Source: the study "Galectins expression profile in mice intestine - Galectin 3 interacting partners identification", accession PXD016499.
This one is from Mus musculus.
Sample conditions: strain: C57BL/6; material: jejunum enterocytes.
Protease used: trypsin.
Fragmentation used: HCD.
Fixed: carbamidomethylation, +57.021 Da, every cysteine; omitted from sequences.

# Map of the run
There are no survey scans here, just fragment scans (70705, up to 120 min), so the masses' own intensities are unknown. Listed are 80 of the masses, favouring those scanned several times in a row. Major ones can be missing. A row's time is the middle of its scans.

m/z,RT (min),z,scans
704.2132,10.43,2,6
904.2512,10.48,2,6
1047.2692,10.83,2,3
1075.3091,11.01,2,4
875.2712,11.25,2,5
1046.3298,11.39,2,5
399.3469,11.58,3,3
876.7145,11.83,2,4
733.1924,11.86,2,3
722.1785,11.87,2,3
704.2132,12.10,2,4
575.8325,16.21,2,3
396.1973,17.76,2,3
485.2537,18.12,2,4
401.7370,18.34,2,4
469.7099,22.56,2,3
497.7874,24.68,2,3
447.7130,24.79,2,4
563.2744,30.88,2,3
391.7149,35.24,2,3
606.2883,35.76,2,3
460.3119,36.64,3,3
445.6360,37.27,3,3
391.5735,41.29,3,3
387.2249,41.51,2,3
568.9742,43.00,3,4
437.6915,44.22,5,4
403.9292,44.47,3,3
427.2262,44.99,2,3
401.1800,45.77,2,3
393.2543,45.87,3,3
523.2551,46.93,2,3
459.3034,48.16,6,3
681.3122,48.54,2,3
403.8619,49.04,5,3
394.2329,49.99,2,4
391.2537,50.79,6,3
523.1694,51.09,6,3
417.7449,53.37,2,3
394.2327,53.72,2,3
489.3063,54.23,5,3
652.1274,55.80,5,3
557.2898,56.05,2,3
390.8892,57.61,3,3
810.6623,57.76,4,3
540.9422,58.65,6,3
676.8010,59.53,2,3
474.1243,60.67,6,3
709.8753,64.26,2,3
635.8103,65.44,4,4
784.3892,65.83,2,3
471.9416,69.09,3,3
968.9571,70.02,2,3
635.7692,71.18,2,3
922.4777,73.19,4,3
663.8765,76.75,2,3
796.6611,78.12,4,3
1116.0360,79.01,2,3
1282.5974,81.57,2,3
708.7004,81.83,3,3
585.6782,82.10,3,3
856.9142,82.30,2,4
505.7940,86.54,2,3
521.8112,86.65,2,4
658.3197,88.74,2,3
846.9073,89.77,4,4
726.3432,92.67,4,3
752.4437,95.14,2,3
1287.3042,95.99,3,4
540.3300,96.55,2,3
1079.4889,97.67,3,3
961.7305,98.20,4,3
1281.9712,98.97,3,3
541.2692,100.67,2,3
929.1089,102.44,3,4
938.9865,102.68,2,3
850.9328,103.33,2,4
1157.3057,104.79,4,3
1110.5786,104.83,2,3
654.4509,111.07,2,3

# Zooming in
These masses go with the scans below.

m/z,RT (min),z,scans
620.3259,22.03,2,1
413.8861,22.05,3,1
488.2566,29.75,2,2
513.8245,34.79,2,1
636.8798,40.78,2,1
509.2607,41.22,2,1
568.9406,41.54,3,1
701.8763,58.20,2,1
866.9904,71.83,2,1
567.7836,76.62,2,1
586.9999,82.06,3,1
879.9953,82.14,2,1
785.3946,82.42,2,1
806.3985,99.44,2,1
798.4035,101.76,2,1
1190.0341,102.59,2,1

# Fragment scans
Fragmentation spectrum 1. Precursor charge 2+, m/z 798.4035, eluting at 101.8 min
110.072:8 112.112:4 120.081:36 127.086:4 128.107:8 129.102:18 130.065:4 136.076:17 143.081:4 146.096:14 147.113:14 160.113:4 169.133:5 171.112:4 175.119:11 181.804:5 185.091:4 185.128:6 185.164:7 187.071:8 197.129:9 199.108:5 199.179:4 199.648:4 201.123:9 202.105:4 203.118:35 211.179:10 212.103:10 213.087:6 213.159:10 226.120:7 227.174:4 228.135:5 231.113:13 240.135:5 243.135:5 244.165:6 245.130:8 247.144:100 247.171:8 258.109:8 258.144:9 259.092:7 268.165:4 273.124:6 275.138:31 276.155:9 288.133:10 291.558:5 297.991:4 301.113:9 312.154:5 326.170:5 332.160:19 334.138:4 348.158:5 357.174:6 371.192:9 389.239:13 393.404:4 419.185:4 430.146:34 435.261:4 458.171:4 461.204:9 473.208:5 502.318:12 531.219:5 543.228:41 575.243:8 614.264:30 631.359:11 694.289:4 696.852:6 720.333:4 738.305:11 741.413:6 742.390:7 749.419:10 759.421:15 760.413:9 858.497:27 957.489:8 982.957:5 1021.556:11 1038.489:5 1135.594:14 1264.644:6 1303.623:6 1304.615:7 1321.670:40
Peptide: (+26.02)-TFGENYVQELLEK
Chance of being right: 80%
Interpreted peaks: y1 147.113 | y2 276.155 | y3 389.239 | y4 502.318 | y5 631.359 | y6 759.421 | y7 858.497 | y8 1021.556 | y9 1135.594 | y10 1264.644 | y11 1321.670 | b2 275.138 | b3 332.160 | b4 461.204 | b5 575.243 | b6 738.305 | y1-H2O 129.102 | y2-H2O 258.144 | y6-H2O 741.413 | y6-NH3 742.390 | y11-NH3 1304.615 | b11-NH3 1303.623 | a2 247.144 | internal GE 187.071 | internal LL-CO 199.179 | internal LL 227.174 | internal VQ 228.135 | internal EL 243.135 | internal QE 258.109 | internal GEN 301.113 | internal FGE 334.138 | internal VQE 357.174 | internal QEL 371.192 | immonium F 120.081 | immonium Y 136.076

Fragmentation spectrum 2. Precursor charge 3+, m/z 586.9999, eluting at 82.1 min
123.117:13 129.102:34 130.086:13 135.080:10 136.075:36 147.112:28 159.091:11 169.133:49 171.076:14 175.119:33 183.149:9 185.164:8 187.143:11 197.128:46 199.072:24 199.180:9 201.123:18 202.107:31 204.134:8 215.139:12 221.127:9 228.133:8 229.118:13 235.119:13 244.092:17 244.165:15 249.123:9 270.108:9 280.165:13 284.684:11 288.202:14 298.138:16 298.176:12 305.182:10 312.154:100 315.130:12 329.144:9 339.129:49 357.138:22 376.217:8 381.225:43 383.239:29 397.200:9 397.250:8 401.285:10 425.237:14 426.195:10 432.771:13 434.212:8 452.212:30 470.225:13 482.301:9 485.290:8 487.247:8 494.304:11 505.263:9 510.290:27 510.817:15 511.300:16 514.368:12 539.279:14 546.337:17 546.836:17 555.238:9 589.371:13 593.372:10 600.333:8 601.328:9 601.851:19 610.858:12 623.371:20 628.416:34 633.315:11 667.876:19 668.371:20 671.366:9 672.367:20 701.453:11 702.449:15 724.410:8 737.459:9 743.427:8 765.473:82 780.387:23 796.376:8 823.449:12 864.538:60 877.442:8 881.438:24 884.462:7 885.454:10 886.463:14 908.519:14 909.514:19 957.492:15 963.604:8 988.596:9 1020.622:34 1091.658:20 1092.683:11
Peptide: (+26.02)-LGDLNEAGVVHNLLIR
Chance of being right: 80%
Interpreted peaks: y1 175.119 | y2 288.202 | y3 401.285 | y4 514.368 | y5 628.416 | y6 765.473 | y6++ 383.239 | y7 864.538 | y7++ 432.771 | y8 963.604 | y8++ 482.301 | y9 1020.622 | y9++ 510.817 | y10 1091.658 | y10++ 546.337 | y11++ 610.858 | y12++ 667.876 | y13++ 724.410 | b2 197.128 | b3 312.154 | b4 425.237 | b5 539.279 | b8 796.376 | y11-H2O++ 601.851 | b9-H2O 877.442 | a2 169.133 | internal AGV 228.133 | internal NEA 315.130 | y10++ isotope 546.836

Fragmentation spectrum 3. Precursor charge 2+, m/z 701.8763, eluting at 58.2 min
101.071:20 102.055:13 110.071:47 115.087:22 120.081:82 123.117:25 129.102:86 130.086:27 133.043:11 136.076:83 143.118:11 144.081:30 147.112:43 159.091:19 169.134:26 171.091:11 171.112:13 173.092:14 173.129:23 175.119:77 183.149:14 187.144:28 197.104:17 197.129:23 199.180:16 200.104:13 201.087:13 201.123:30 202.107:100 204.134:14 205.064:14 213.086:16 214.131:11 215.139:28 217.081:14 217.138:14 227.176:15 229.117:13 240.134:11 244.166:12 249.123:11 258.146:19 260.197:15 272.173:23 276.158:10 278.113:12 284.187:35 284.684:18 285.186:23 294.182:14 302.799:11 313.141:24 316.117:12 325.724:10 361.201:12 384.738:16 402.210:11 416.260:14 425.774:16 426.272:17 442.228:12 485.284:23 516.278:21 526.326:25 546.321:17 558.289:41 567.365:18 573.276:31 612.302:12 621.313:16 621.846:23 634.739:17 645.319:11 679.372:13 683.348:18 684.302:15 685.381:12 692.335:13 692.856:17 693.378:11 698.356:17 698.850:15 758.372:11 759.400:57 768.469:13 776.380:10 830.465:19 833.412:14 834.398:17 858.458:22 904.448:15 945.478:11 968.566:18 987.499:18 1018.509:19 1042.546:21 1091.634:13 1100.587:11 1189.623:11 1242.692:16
Peptide: GRFPDLTAELQR
Chance of being right: 99%
Interpreted peaks: y1 175.119 | y3 416.260 | y7 830.465 | y9 1042.546 | y10 1189.623 | b2 214.131 | b3 361.201 | b5 573.276 | b8 858.458 | b9 987.499 | b10 1100.587 | b2-NH3 197.104 | immonium Q 101.071 | immonium E 102.055 | immonium F 120.081

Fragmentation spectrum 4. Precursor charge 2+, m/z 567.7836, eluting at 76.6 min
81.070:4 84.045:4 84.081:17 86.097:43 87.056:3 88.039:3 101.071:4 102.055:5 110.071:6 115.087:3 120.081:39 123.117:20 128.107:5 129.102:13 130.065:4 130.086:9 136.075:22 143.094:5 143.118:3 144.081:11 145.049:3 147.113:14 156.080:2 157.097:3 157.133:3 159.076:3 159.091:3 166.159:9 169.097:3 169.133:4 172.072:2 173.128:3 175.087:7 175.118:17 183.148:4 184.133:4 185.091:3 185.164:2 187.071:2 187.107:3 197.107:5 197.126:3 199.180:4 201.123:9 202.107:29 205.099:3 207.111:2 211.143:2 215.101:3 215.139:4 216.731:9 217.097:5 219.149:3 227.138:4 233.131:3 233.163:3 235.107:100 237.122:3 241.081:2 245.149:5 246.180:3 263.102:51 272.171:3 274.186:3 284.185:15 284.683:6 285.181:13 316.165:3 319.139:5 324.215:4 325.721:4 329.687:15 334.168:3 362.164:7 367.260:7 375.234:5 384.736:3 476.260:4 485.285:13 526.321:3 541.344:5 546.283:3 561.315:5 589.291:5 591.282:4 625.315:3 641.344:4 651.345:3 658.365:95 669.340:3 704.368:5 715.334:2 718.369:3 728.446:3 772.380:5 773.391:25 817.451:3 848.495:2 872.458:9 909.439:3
Peptide: DFVDPWTVR
Chance of being right: 99%
Interpreted peaks: y1 175.118 | y2 274.186 | y3 375.234 | y4 561.315 | y5 658.365 | y5++ 329.687 | y6 773.391 | y7 872.458 | b2 263.102 | y5-NH3 641.344 | a1 88.039 | a2 235.107 | internal TV-CO 173.128 | internal VD-CO 187.107 | internal TV 201.123 | internal VD 215.101 | immonium F 120.081 | immonium W 159.091

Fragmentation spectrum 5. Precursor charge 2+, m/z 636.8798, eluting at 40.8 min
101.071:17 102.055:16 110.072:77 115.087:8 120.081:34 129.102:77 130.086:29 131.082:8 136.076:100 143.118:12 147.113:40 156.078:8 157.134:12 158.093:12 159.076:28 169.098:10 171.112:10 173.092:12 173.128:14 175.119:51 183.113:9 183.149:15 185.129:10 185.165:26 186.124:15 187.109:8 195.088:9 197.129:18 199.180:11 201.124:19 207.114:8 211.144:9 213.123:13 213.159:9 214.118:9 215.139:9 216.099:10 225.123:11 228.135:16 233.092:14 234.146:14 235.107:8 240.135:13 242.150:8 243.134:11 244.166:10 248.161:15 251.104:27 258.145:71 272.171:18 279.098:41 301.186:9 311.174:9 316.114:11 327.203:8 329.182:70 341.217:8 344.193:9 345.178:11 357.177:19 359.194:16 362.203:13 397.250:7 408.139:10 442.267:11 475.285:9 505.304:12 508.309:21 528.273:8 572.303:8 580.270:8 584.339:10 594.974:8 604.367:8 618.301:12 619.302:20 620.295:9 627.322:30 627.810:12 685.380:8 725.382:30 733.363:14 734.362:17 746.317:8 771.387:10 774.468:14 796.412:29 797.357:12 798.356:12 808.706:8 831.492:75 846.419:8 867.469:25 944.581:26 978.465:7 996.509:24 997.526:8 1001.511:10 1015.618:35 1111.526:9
Peptide: TGVAIGGIVKETK
Chance of being right: 99%
Interpreted peaks: y1 147.113 | y2 248.161 | y4 505.304 | y5 604.367 | y7 774.468 | y8 831.492 | y9 944.581 | y10 1015.618 | y10++ 508.309 | b2 159.076 | b3 258.145 | b4 329.182 | b5 442.267 | y1-H2O 129.102 | y1-NH3 130.086 | y3-H2O 359.194 | b3-H2O 240.135 | b4-H2O 311.174 | a2 131.082 | a4 301.186 | internal GVA 228.135 | internal AIG 242.150 | internal GGIV 327.203 | internal GVAI 341.217 | immonium E 102.055

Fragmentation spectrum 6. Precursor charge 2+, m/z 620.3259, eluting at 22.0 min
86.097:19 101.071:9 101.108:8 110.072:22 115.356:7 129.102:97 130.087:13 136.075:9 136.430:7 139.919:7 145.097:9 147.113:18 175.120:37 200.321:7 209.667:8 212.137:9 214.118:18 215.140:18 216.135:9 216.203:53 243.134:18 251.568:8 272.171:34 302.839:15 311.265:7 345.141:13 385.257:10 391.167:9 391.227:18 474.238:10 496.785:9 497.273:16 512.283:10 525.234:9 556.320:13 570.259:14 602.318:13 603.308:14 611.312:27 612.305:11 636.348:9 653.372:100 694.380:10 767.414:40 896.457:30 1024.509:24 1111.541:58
Peptide: KSQENPGNLPR
Chance of being right: 99%
Interpreted peaks: y1 175.120 | y2 272.171 | y3 385.257 | y5 556.320 | y6 653.372 | y7 767.414 | y8 896.457 | y9 1024.509 | y10 1111.541 | b2 216.135 | y6-NH3 636.348 | b5-NH3 570.259 | a1 101.108 | prec-H2O++ 611.312 | internal SQE 345.141 | immonium L/I 86.097 | immonium Q 101.071

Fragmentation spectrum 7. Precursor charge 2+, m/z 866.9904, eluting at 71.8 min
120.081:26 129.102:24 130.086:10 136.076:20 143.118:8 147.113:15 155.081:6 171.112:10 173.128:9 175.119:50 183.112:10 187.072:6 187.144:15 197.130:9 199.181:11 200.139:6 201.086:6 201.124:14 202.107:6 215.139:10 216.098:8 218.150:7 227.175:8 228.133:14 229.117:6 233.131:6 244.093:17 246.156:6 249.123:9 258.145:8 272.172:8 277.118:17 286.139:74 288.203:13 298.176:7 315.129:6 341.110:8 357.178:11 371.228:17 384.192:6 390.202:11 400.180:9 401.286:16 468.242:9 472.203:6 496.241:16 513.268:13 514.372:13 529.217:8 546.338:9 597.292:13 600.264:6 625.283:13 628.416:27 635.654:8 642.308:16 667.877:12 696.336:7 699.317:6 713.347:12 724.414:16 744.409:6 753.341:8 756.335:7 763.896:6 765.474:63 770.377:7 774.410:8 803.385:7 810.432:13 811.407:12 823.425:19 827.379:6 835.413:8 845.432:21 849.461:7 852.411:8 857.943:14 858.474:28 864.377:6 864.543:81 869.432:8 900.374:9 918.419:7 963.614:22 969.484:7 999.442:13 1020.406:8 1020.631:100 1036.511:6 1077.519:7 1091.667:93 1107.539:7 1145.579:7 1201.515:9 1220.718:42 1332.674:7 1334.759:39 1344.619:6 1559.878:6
Peptide: LGDLNEAGVVHNLLIR
Chance of being right: 99%
Interpreted peaks: y1 175.119 | y2 288.203 | y3 401.286 | y4 514.372 | y5 628.416 | y6 765.474 | y7 864.543 | y8 963.614 | y9 1020.631 | y10 1091.667 | y10++ 546.338 | y11 1220.718 | y12 1334.759 | y12++ 667.877 | y13++ 724.414 | b2 171.112 | b3 286.139 | b5 513.268 | b6 642.308 | b7 713.347 | b8 770.377 | b9 869.432 | b13 1332.674 | b5-NH3 496.241 | b6-NH3 625.283 | b8-NH3 753.341 | b9-NH3 852.411 | a2 143.118 | a3 258.145 | prec-NH3++ 858.474 | internal LL-CO 199.181 | internal LN-CO 200.139 | internal EA 201.086 | internal DL-CO 201.124 | internal NE-CO 216.098 | internal LL 227.175 | internal LN 228.133 | internal DL 229.117 | internal NE 244.093 | internal NEA 315.129 | internal LNE 357.178 | internal GDLN 400.180 | internal DLNE 472.203

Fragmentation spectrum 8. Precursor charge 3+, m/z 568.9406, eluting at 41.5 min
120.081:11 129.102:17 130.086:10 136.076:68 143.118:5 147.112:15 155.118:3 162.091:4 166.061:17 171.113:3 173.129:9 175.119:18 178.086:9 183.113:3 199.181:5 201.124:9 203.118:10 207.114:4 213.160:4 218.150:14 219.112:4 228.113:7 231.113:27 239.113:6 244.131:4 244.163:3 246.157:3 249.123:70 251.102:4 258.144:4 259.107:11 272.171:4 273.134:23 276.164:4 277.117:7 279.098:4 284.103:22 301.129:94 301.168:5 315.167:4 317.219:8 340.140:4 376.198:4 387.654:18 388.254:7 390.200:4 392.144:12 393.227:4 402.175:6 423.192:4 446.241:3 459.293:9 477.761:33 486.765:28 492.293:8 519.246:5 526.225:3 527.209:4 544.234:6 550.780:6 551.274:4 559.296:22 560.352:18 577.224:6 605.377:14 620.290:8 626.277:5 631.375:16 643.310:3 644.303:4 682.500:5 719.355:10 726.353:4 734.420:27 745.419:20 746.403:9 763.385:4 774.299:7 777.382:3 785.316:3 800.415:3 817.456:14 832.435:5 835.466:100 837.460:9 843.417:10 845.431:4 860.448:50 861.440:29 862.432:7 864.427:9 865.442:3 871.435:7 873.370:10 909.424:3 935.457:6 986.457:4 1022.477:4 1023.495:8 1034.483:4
Peptide: (+26.02)-YGSSHTDVIVTENEK
Chance of being right: 35%
Interpreted peaks: y1 147.112 | y3 390.200 | y4 519.246 | y5 620.290 | y6 719.355 | y7 832.435 | b7 774.299 | b7++ 387.654 | b8 873.370 | b9 986.457 | y1-H2O 129.102 | y1-NH3 130.086 | y2-H2O 258.144 | a1 162.091 | a2 219.112 | immonium Y 136.076

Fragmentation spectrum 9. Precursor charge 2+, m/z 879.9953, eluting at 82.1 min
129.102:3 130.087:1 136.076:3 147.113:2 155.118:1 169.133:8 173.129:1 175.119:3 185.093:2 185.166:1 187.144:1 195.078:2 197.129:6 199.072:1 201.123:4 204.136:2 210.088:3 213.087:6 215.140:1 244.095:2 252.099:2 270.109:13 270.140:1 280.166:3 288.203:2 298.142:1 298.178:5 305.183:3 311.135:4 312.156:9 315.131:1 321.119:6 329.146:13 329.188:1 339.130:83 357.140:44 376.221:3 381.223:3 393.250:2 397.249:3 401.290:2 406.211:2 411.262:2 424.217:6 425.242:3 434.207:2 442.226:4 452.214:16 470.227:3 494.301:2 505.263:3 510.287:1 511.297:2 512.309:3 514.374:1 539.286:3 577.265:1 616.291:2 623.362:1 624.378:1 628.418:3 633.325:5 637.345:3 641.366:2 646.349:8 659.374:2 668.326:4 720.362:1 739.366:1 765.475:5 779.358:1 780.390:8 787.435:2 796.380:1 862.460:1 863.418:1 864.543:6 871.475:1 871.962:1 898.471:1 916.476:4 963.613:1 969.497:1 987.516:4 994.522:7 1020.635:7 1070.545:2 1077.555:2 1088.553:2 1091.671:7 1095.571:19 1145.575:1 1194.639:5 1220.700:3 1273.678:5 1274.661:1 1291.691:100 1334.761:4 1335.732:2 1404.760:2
Relative to scan 7, this peptide measures about 26.01 Da heavier. Recurring here: that scan's y5, y6, y7, y8, y9, y10, y11 and y12. Moved by the same mass: that scan's b2 to 197.129, b3 to 312.156, b5 to 539.286, b6 to 668.326, b7 to 739.366.
Peptide: (+26.02)-LGDLNEAGVVHNLLIR
Chance of being right: 85%
Interpreted peaks: y1 175.119 | y2 288.203 | y3 401.290 | y4 514.374 | y5 628.418 | y6 765.475 | y7 864.543 | y8 963.613 | y9 1020.635 | y10 1091.671 | y11 1220.700 | y12 1334.761 | b2 197.129 | b3 312.156 | b4 425.242 | b5 539.286 | b6 668.326 | b7 739.366 | b8 796.380 | b10 994.522 | y12-NH3++ 659.374 | b8-NH3 779.358 | a2 169.133 | a4 397.249 | prec-NH3++ 871.475

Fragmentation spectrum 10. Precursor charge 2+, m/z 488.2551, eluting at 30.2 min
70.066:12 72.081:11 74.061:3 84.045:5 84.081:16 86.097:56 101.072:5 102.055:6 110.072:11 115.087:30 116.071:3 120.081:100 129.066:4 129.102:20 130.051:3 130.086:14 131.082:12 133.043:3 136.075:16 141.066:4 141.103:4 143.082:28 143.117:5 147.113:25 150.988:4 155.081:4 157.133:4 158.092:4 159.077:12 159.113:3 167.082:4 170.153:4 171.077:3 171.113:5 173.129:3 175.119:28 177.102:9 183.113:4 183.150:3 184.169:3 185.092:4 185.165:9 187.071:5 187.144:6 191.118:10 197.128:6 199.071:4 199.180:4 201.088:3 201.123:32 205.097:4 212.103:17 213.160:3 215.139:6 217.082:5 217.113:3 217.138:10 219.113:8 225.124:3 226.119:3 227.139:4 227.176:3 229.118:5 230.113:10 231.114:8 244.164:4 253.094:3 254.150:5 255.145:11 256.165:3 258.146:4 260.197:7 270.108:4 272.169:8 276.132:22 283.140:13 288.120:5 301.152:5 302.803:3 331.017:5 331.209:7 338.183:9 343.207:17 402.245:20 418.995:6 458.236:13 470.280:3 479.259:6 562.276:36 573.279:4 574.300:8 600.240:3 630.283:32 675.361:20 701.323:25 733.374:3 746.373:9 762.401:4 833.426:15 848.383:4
Peptide: AASALCAGVR
Chance of being right: 99%
Interpreted peaks: y1 175.119 | y3 331.209 | y4 402.245 | y5 562.276 | y6 675.361 | y6++ 338.183 | y8 833.426 | b2 143.082 | b3 230.113 | b4 301.152 | y1-NH3 158.092 | b3-H2O 212.103 | b4-H2O 283.140 | a2 115.087 | immonium V 72.081 | immonium L/I 86.097 | immonium C(cam) 133.043

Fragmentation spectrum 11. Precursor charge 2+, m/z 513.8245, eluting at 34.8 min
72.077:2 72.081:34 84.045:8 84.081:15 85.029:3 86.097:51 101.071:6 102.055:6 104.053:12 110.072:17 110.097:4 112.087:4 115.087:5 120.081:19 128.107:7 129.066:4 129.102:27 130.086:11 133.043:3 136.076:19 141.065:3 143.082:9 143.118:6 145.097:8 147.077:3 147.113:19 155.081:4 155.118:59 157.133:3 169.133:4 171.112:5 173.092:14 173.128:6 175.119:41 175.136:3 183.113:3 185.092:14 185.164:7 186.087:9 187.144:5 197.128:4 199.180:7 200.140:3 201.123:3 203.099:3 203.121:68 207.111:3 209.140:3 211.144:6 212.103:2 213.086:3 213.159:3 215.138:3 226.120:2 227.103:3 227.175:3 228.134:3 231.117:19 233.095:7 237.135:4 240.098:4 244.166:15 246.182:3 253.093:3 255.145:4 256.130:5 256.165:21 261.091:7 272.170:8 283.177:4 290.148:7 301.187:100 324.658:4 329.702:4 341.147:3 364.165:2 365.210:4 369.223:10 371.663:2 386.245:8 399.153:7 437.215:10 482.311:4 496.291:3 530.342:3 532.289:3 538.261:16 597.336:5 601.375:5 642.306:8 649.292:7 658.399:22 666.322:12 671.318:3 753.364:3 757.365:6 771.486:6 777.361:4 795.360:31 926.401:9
Peptide: AALLGAGGLKR
Chance of being right: 95%
Interpreted peaks: y1 175.119 | y5 530.342 | y6 601.375 | y6++ 301.187 | y7 658.399 | y7++ 329.702 | y8 771.486 | y8++ 386.245 | b2 143.082 | b3 256.165 | a2 115.087 | internal GAG 186.087 | internal GGL 228.134 | immonium K-NH3 84.081 | immonium L/I 86.097 | immonium R-NH3 112.087
Probably co-isolated: VMEQTFDR, charge 2, m/z 513.24; its peaks: b2 231.117 | y2 290.148 | y3 437.215 | y4 538.261 | y5 666.322 | y6 795.360 | y7 926.401

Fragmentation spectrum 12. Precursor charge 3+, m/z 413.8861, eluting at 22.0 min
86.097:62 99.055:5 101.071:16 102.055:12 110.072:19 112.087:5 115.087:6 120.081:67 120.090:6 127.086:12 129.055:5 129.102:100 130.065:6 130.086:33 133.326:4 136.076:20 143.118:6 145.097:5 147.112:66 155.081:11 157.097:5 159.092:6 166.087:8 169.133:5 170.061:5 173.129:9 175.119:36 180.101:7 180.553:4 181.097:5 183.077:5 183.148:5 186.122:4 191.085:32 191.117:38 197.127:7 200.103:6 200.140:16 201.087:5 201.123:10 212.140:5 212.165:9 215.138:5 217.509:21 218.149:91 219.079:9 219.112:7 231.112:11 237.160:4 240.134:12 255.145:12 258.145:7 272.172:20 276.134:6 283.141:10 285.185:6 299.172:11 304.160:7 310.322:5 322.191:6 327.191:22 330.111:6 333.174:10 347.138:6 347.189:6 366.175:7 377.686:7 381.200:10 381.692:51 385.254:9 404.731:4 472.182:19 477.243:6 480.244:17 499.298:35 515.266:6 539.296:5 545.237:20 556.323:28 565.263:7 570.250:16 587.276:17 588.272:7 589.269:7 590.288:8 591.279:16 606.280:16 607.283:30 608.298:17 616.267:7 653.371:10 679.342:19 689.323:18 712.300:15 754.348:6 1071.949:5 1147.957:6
The same neutral mass as scan 6, in a different charge state and at about the same time. Shared peaks include that scan's y1, y2, y3, y5 and y6.
Peptide: KSQENPGNLPR
Chance of being right: 99%
Interpreted peaks: y1 175.119 | y2 272.172 | y3 385.254 | y4 499.298 | y5 556.323 | y6 653.371 | y6++ 327.191 | b5 587.276 | y2-NH3 255.145 | y5-NH3 539.296 | b5-NH3 570.250 | immonium L/I 86.097 | immonium Q 101.071 | immonium E 102.055 | immonium R-NH3 112.087

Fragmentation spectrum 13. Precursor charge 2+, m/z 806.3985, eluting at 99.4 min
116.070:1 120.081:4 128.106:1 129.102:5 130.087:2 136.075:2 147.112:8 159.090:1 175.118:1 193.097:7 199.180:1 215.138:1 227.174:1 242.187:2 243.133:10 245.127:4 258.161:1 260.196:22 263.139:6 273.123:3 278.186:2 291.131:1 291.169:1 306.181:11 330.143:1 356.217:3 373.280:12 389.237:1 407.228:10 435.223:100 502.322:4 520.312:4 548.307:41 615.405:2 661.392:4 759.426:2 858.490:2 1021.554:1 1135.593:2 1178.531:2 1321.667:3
Peptide: (+42.01)-TFGENYVQELLEK
Chance of being right: 65%
Not ruled out: (+42.01)-TFGENYVQELELK (10%)
Interpreted peaks (top candidate): y1 147.112 | y3 389.237 | y4 502.322 | y6 759.426 | y7 858.490 | y8 1021.554 | y9 1135.593 | y11 1321.667 | b2 291.131 | y1-H2O 129.102 | y1-NH3 130.087 | b2-H2O 273.123 | b3-H2O 330.143 | a1 116.070 | a2 263.139 | immonium F 120.081 | immonium Y 136.075

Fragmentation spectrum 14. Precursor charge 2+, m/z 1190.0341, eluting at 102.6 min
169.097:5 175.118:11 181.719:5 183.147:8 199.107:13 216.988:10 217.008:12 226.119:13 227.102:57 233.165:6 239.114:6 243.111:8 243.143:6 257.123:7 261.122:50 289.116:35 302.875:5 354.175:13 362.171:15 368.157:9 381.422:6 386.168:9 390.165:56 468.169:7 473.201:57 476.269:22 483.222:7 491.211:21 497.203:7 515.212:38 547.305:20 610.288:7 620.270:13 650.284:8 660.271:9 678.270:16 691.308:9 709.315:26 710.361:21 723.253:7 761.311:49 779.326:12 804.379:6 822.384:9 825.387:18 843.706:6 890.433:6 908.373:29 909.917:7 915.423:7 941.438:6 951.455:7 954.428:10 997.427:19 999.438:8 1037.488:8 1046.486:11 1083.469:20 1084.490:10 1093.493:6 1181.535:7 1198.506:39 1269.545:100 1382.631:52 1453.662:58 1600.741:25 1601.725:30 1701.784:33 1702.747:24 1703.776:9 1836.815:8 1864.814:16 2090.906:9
Peptide: (+26.02)-DFPEYTFAIADEEDYATEVK
Chance of being right: 75%
Interpreted peaks: y4 476.269 | y5 547.305 | y6 710.361 | y7 825.387 | y8 954.428 | y9 1083.469 | y10 1198.506 | y11 1269.545 | y12 1382.631 | y13 1453.662 | y14 1600.741 | y15 1701.784 | y16 1864.814 | y18 2090.906 | b2 289.116 | b3 386.168 | b4 515.212 | b5 678.270 | b6 779.326 | b8 997.427 | b10 1181.535 | b3-H2O 368.157 | b4-H2O 497.203 | b5-H2O 660.271 | b6-H2O 761.311 | b7-H2O 908.373 | a2 261.122 | internal PE-CO 199.107 | internal PE 227.102 | internal PEY 390.165 | internal YTFA 483.222 | internal PEYT 491.211 | internal PEYTFA 709.315

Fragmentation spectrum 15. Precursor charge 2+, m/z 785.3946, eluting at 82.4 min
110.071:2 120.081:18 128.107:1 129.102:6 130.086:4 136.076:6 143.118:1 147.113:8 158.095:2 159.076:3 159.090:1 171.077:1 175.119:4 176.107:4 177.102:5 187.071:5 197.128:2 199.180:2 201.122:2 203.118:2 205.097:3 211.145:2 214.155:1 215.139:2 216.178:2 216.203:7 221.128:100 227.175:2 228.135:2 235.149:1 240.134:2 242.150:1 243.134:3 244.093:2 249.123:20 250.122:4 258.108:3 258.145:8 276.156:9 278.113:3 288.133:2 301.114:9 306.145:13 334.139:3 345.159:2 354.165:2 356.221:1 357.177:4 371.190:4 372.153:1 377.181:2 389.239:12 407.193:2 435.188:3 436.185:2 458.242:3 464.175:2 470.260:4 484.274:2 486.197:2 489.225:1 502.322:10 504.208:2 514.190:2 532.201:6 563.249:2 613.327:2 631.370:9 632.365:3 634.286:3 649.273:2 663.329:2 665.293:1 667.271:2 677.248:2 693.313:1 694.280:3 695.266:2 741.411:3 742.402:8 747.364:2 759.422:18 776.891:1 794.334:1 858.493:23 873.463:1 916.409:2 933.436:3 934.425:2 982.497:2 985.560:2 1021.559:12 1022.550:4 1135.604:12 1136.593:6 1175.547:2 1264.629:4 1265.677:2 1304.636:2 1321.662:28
Peptide: TFGENYVQELLEK
Chance of being right: 99%
Interpreted peaks: y1 147.113 | y2 276.156 | y3 389.239 | y4 502.322 | y5 631.370 | y6 759.422 | y7 858.493 | y8 1021.559 | y9 1135.604 | y10 1264.629 | y11 1321.662 | b2 249.123 | b3 306.145 | b4 435.188 | y1-H2O 129.102 | y1-NH3 130.086 | y2-H2O 258.145 | y6-H2O 741.411 | y6-NH3 742.402 | y11-NH3 1304.636 | b3-H2O 288.133 | b5-NH3 532.201 | b6-H2O 694.280 | b6-NH3 695.266 | b7-NH3 794.334 | a2 221.128 | a4 407.193 | internal GE-CO 159.076 | internal FG-CO 177.102 | internal GE 187.071 | internal LL-CO 199.180 | internal FG 205.097 | internal EL-CO 215.139 | internal LL 227.175 | internal VQ 228.135 | internal EL 243.134 | internal EN 244.093 | internal QE 258.108 | internal NY 278.113 | internal GEN 301.114 | internal FGE 334.139 | internal VQE 357.177 | internal QEL 371.190 | internal NYV 377.181 | internal GENY 464.175 | internal VQEL 470.260 | internal QELL 484.274 | immonium F 120.081 | immonium Y 136.076

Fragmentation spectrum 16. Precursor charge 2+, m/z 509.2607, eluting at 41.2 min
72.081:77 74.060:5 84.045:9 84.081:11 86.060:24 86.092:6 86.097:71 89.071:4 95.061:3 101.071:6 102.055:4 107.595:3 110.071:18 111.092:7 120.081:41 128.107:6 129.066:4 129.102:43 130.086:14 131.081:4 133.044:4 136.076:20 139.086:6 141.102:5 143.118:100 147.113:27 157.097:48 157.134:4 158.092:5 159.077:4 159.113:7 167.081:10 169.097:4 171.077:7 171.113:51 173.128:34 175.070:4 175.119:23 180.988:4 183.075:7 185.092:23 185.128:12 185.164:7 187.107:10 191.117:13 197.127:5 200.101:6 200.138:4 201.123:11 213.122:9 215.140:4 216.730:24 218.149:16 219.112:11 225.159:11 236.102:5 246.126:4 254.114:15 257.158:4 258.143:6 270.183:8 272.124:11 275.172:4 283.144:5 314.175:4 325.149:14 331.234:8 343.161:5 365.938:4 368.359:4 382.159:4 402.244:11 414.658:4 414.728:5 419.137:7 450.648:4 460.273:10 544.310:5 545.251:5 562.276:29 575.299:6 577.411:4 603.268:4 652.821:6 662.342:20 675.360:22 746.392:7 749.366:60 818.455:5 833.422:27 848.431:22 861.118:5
Relative to scan 10, this peptide measures about 42.01 Da heavier. Shared peaks include that scan's y1, y4, y5, y6 and y8. Shifted by that mass: that scan's b2 to 185.092, b3 to 272.124, b4 to 343.161.
Peptide: (+42.01)-AASALCAGVR
Chance of being right: 80%
Interpreted peaks: y1 175.119 | y4 402.244 | y5 562.276 | y6 675.360 | y7 746.392 | y8 833.422 | b2 185.092 | b3 272.124 | b4 343.161 | y1-NH3 158.092 | y2-NH3 257.158 | y5-NH3 545.251 | b2-H2O 167.081 | b3-H2O 254.114 | b4-H2O 325.149 | a1 86.060 | a2 157.097 | immonium V 72.081 | immonium L/I 86.097 | immonium C(cam) 133.044

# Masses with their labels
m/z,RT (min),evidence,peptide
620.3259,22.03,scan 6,KSQENPGNLPR
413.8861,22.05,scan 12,KSQENPGNLPR
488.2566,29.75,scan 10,AASALCAGVR
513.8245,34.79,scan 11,AALLGAGGLKR
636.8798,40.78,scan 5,TGVAIGGIVKETK
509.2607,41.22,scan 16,(+42.01)-AASALCAGVR (uncertain)
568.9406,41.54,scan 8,(+26.02)-YGSSHTDVIVTENEK (only a guess)
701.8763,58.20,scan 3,GRFPDLTAELQR
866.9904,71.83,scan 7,LGDLNEAGVVHNLLIR
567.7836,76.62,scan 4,DFVDPWTVR
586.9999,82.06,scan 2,(+26.02)-LGDLNEAGVVHNLLIR (uncertain)
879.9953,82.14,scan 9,(+26.02)-LGDLNEAGVVHNLLIR
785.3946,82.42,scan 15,TFGENYVQELLEK
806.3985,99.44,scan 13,(+42.01)-TFGENYVQELLEK (uncertain)
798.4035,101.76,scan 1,(+26.02)-TFGENYVQELLEK (uncertain)
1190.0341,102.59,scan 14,(+26.02)-DFPEYTFAIADEEDYATEVK (uncertain)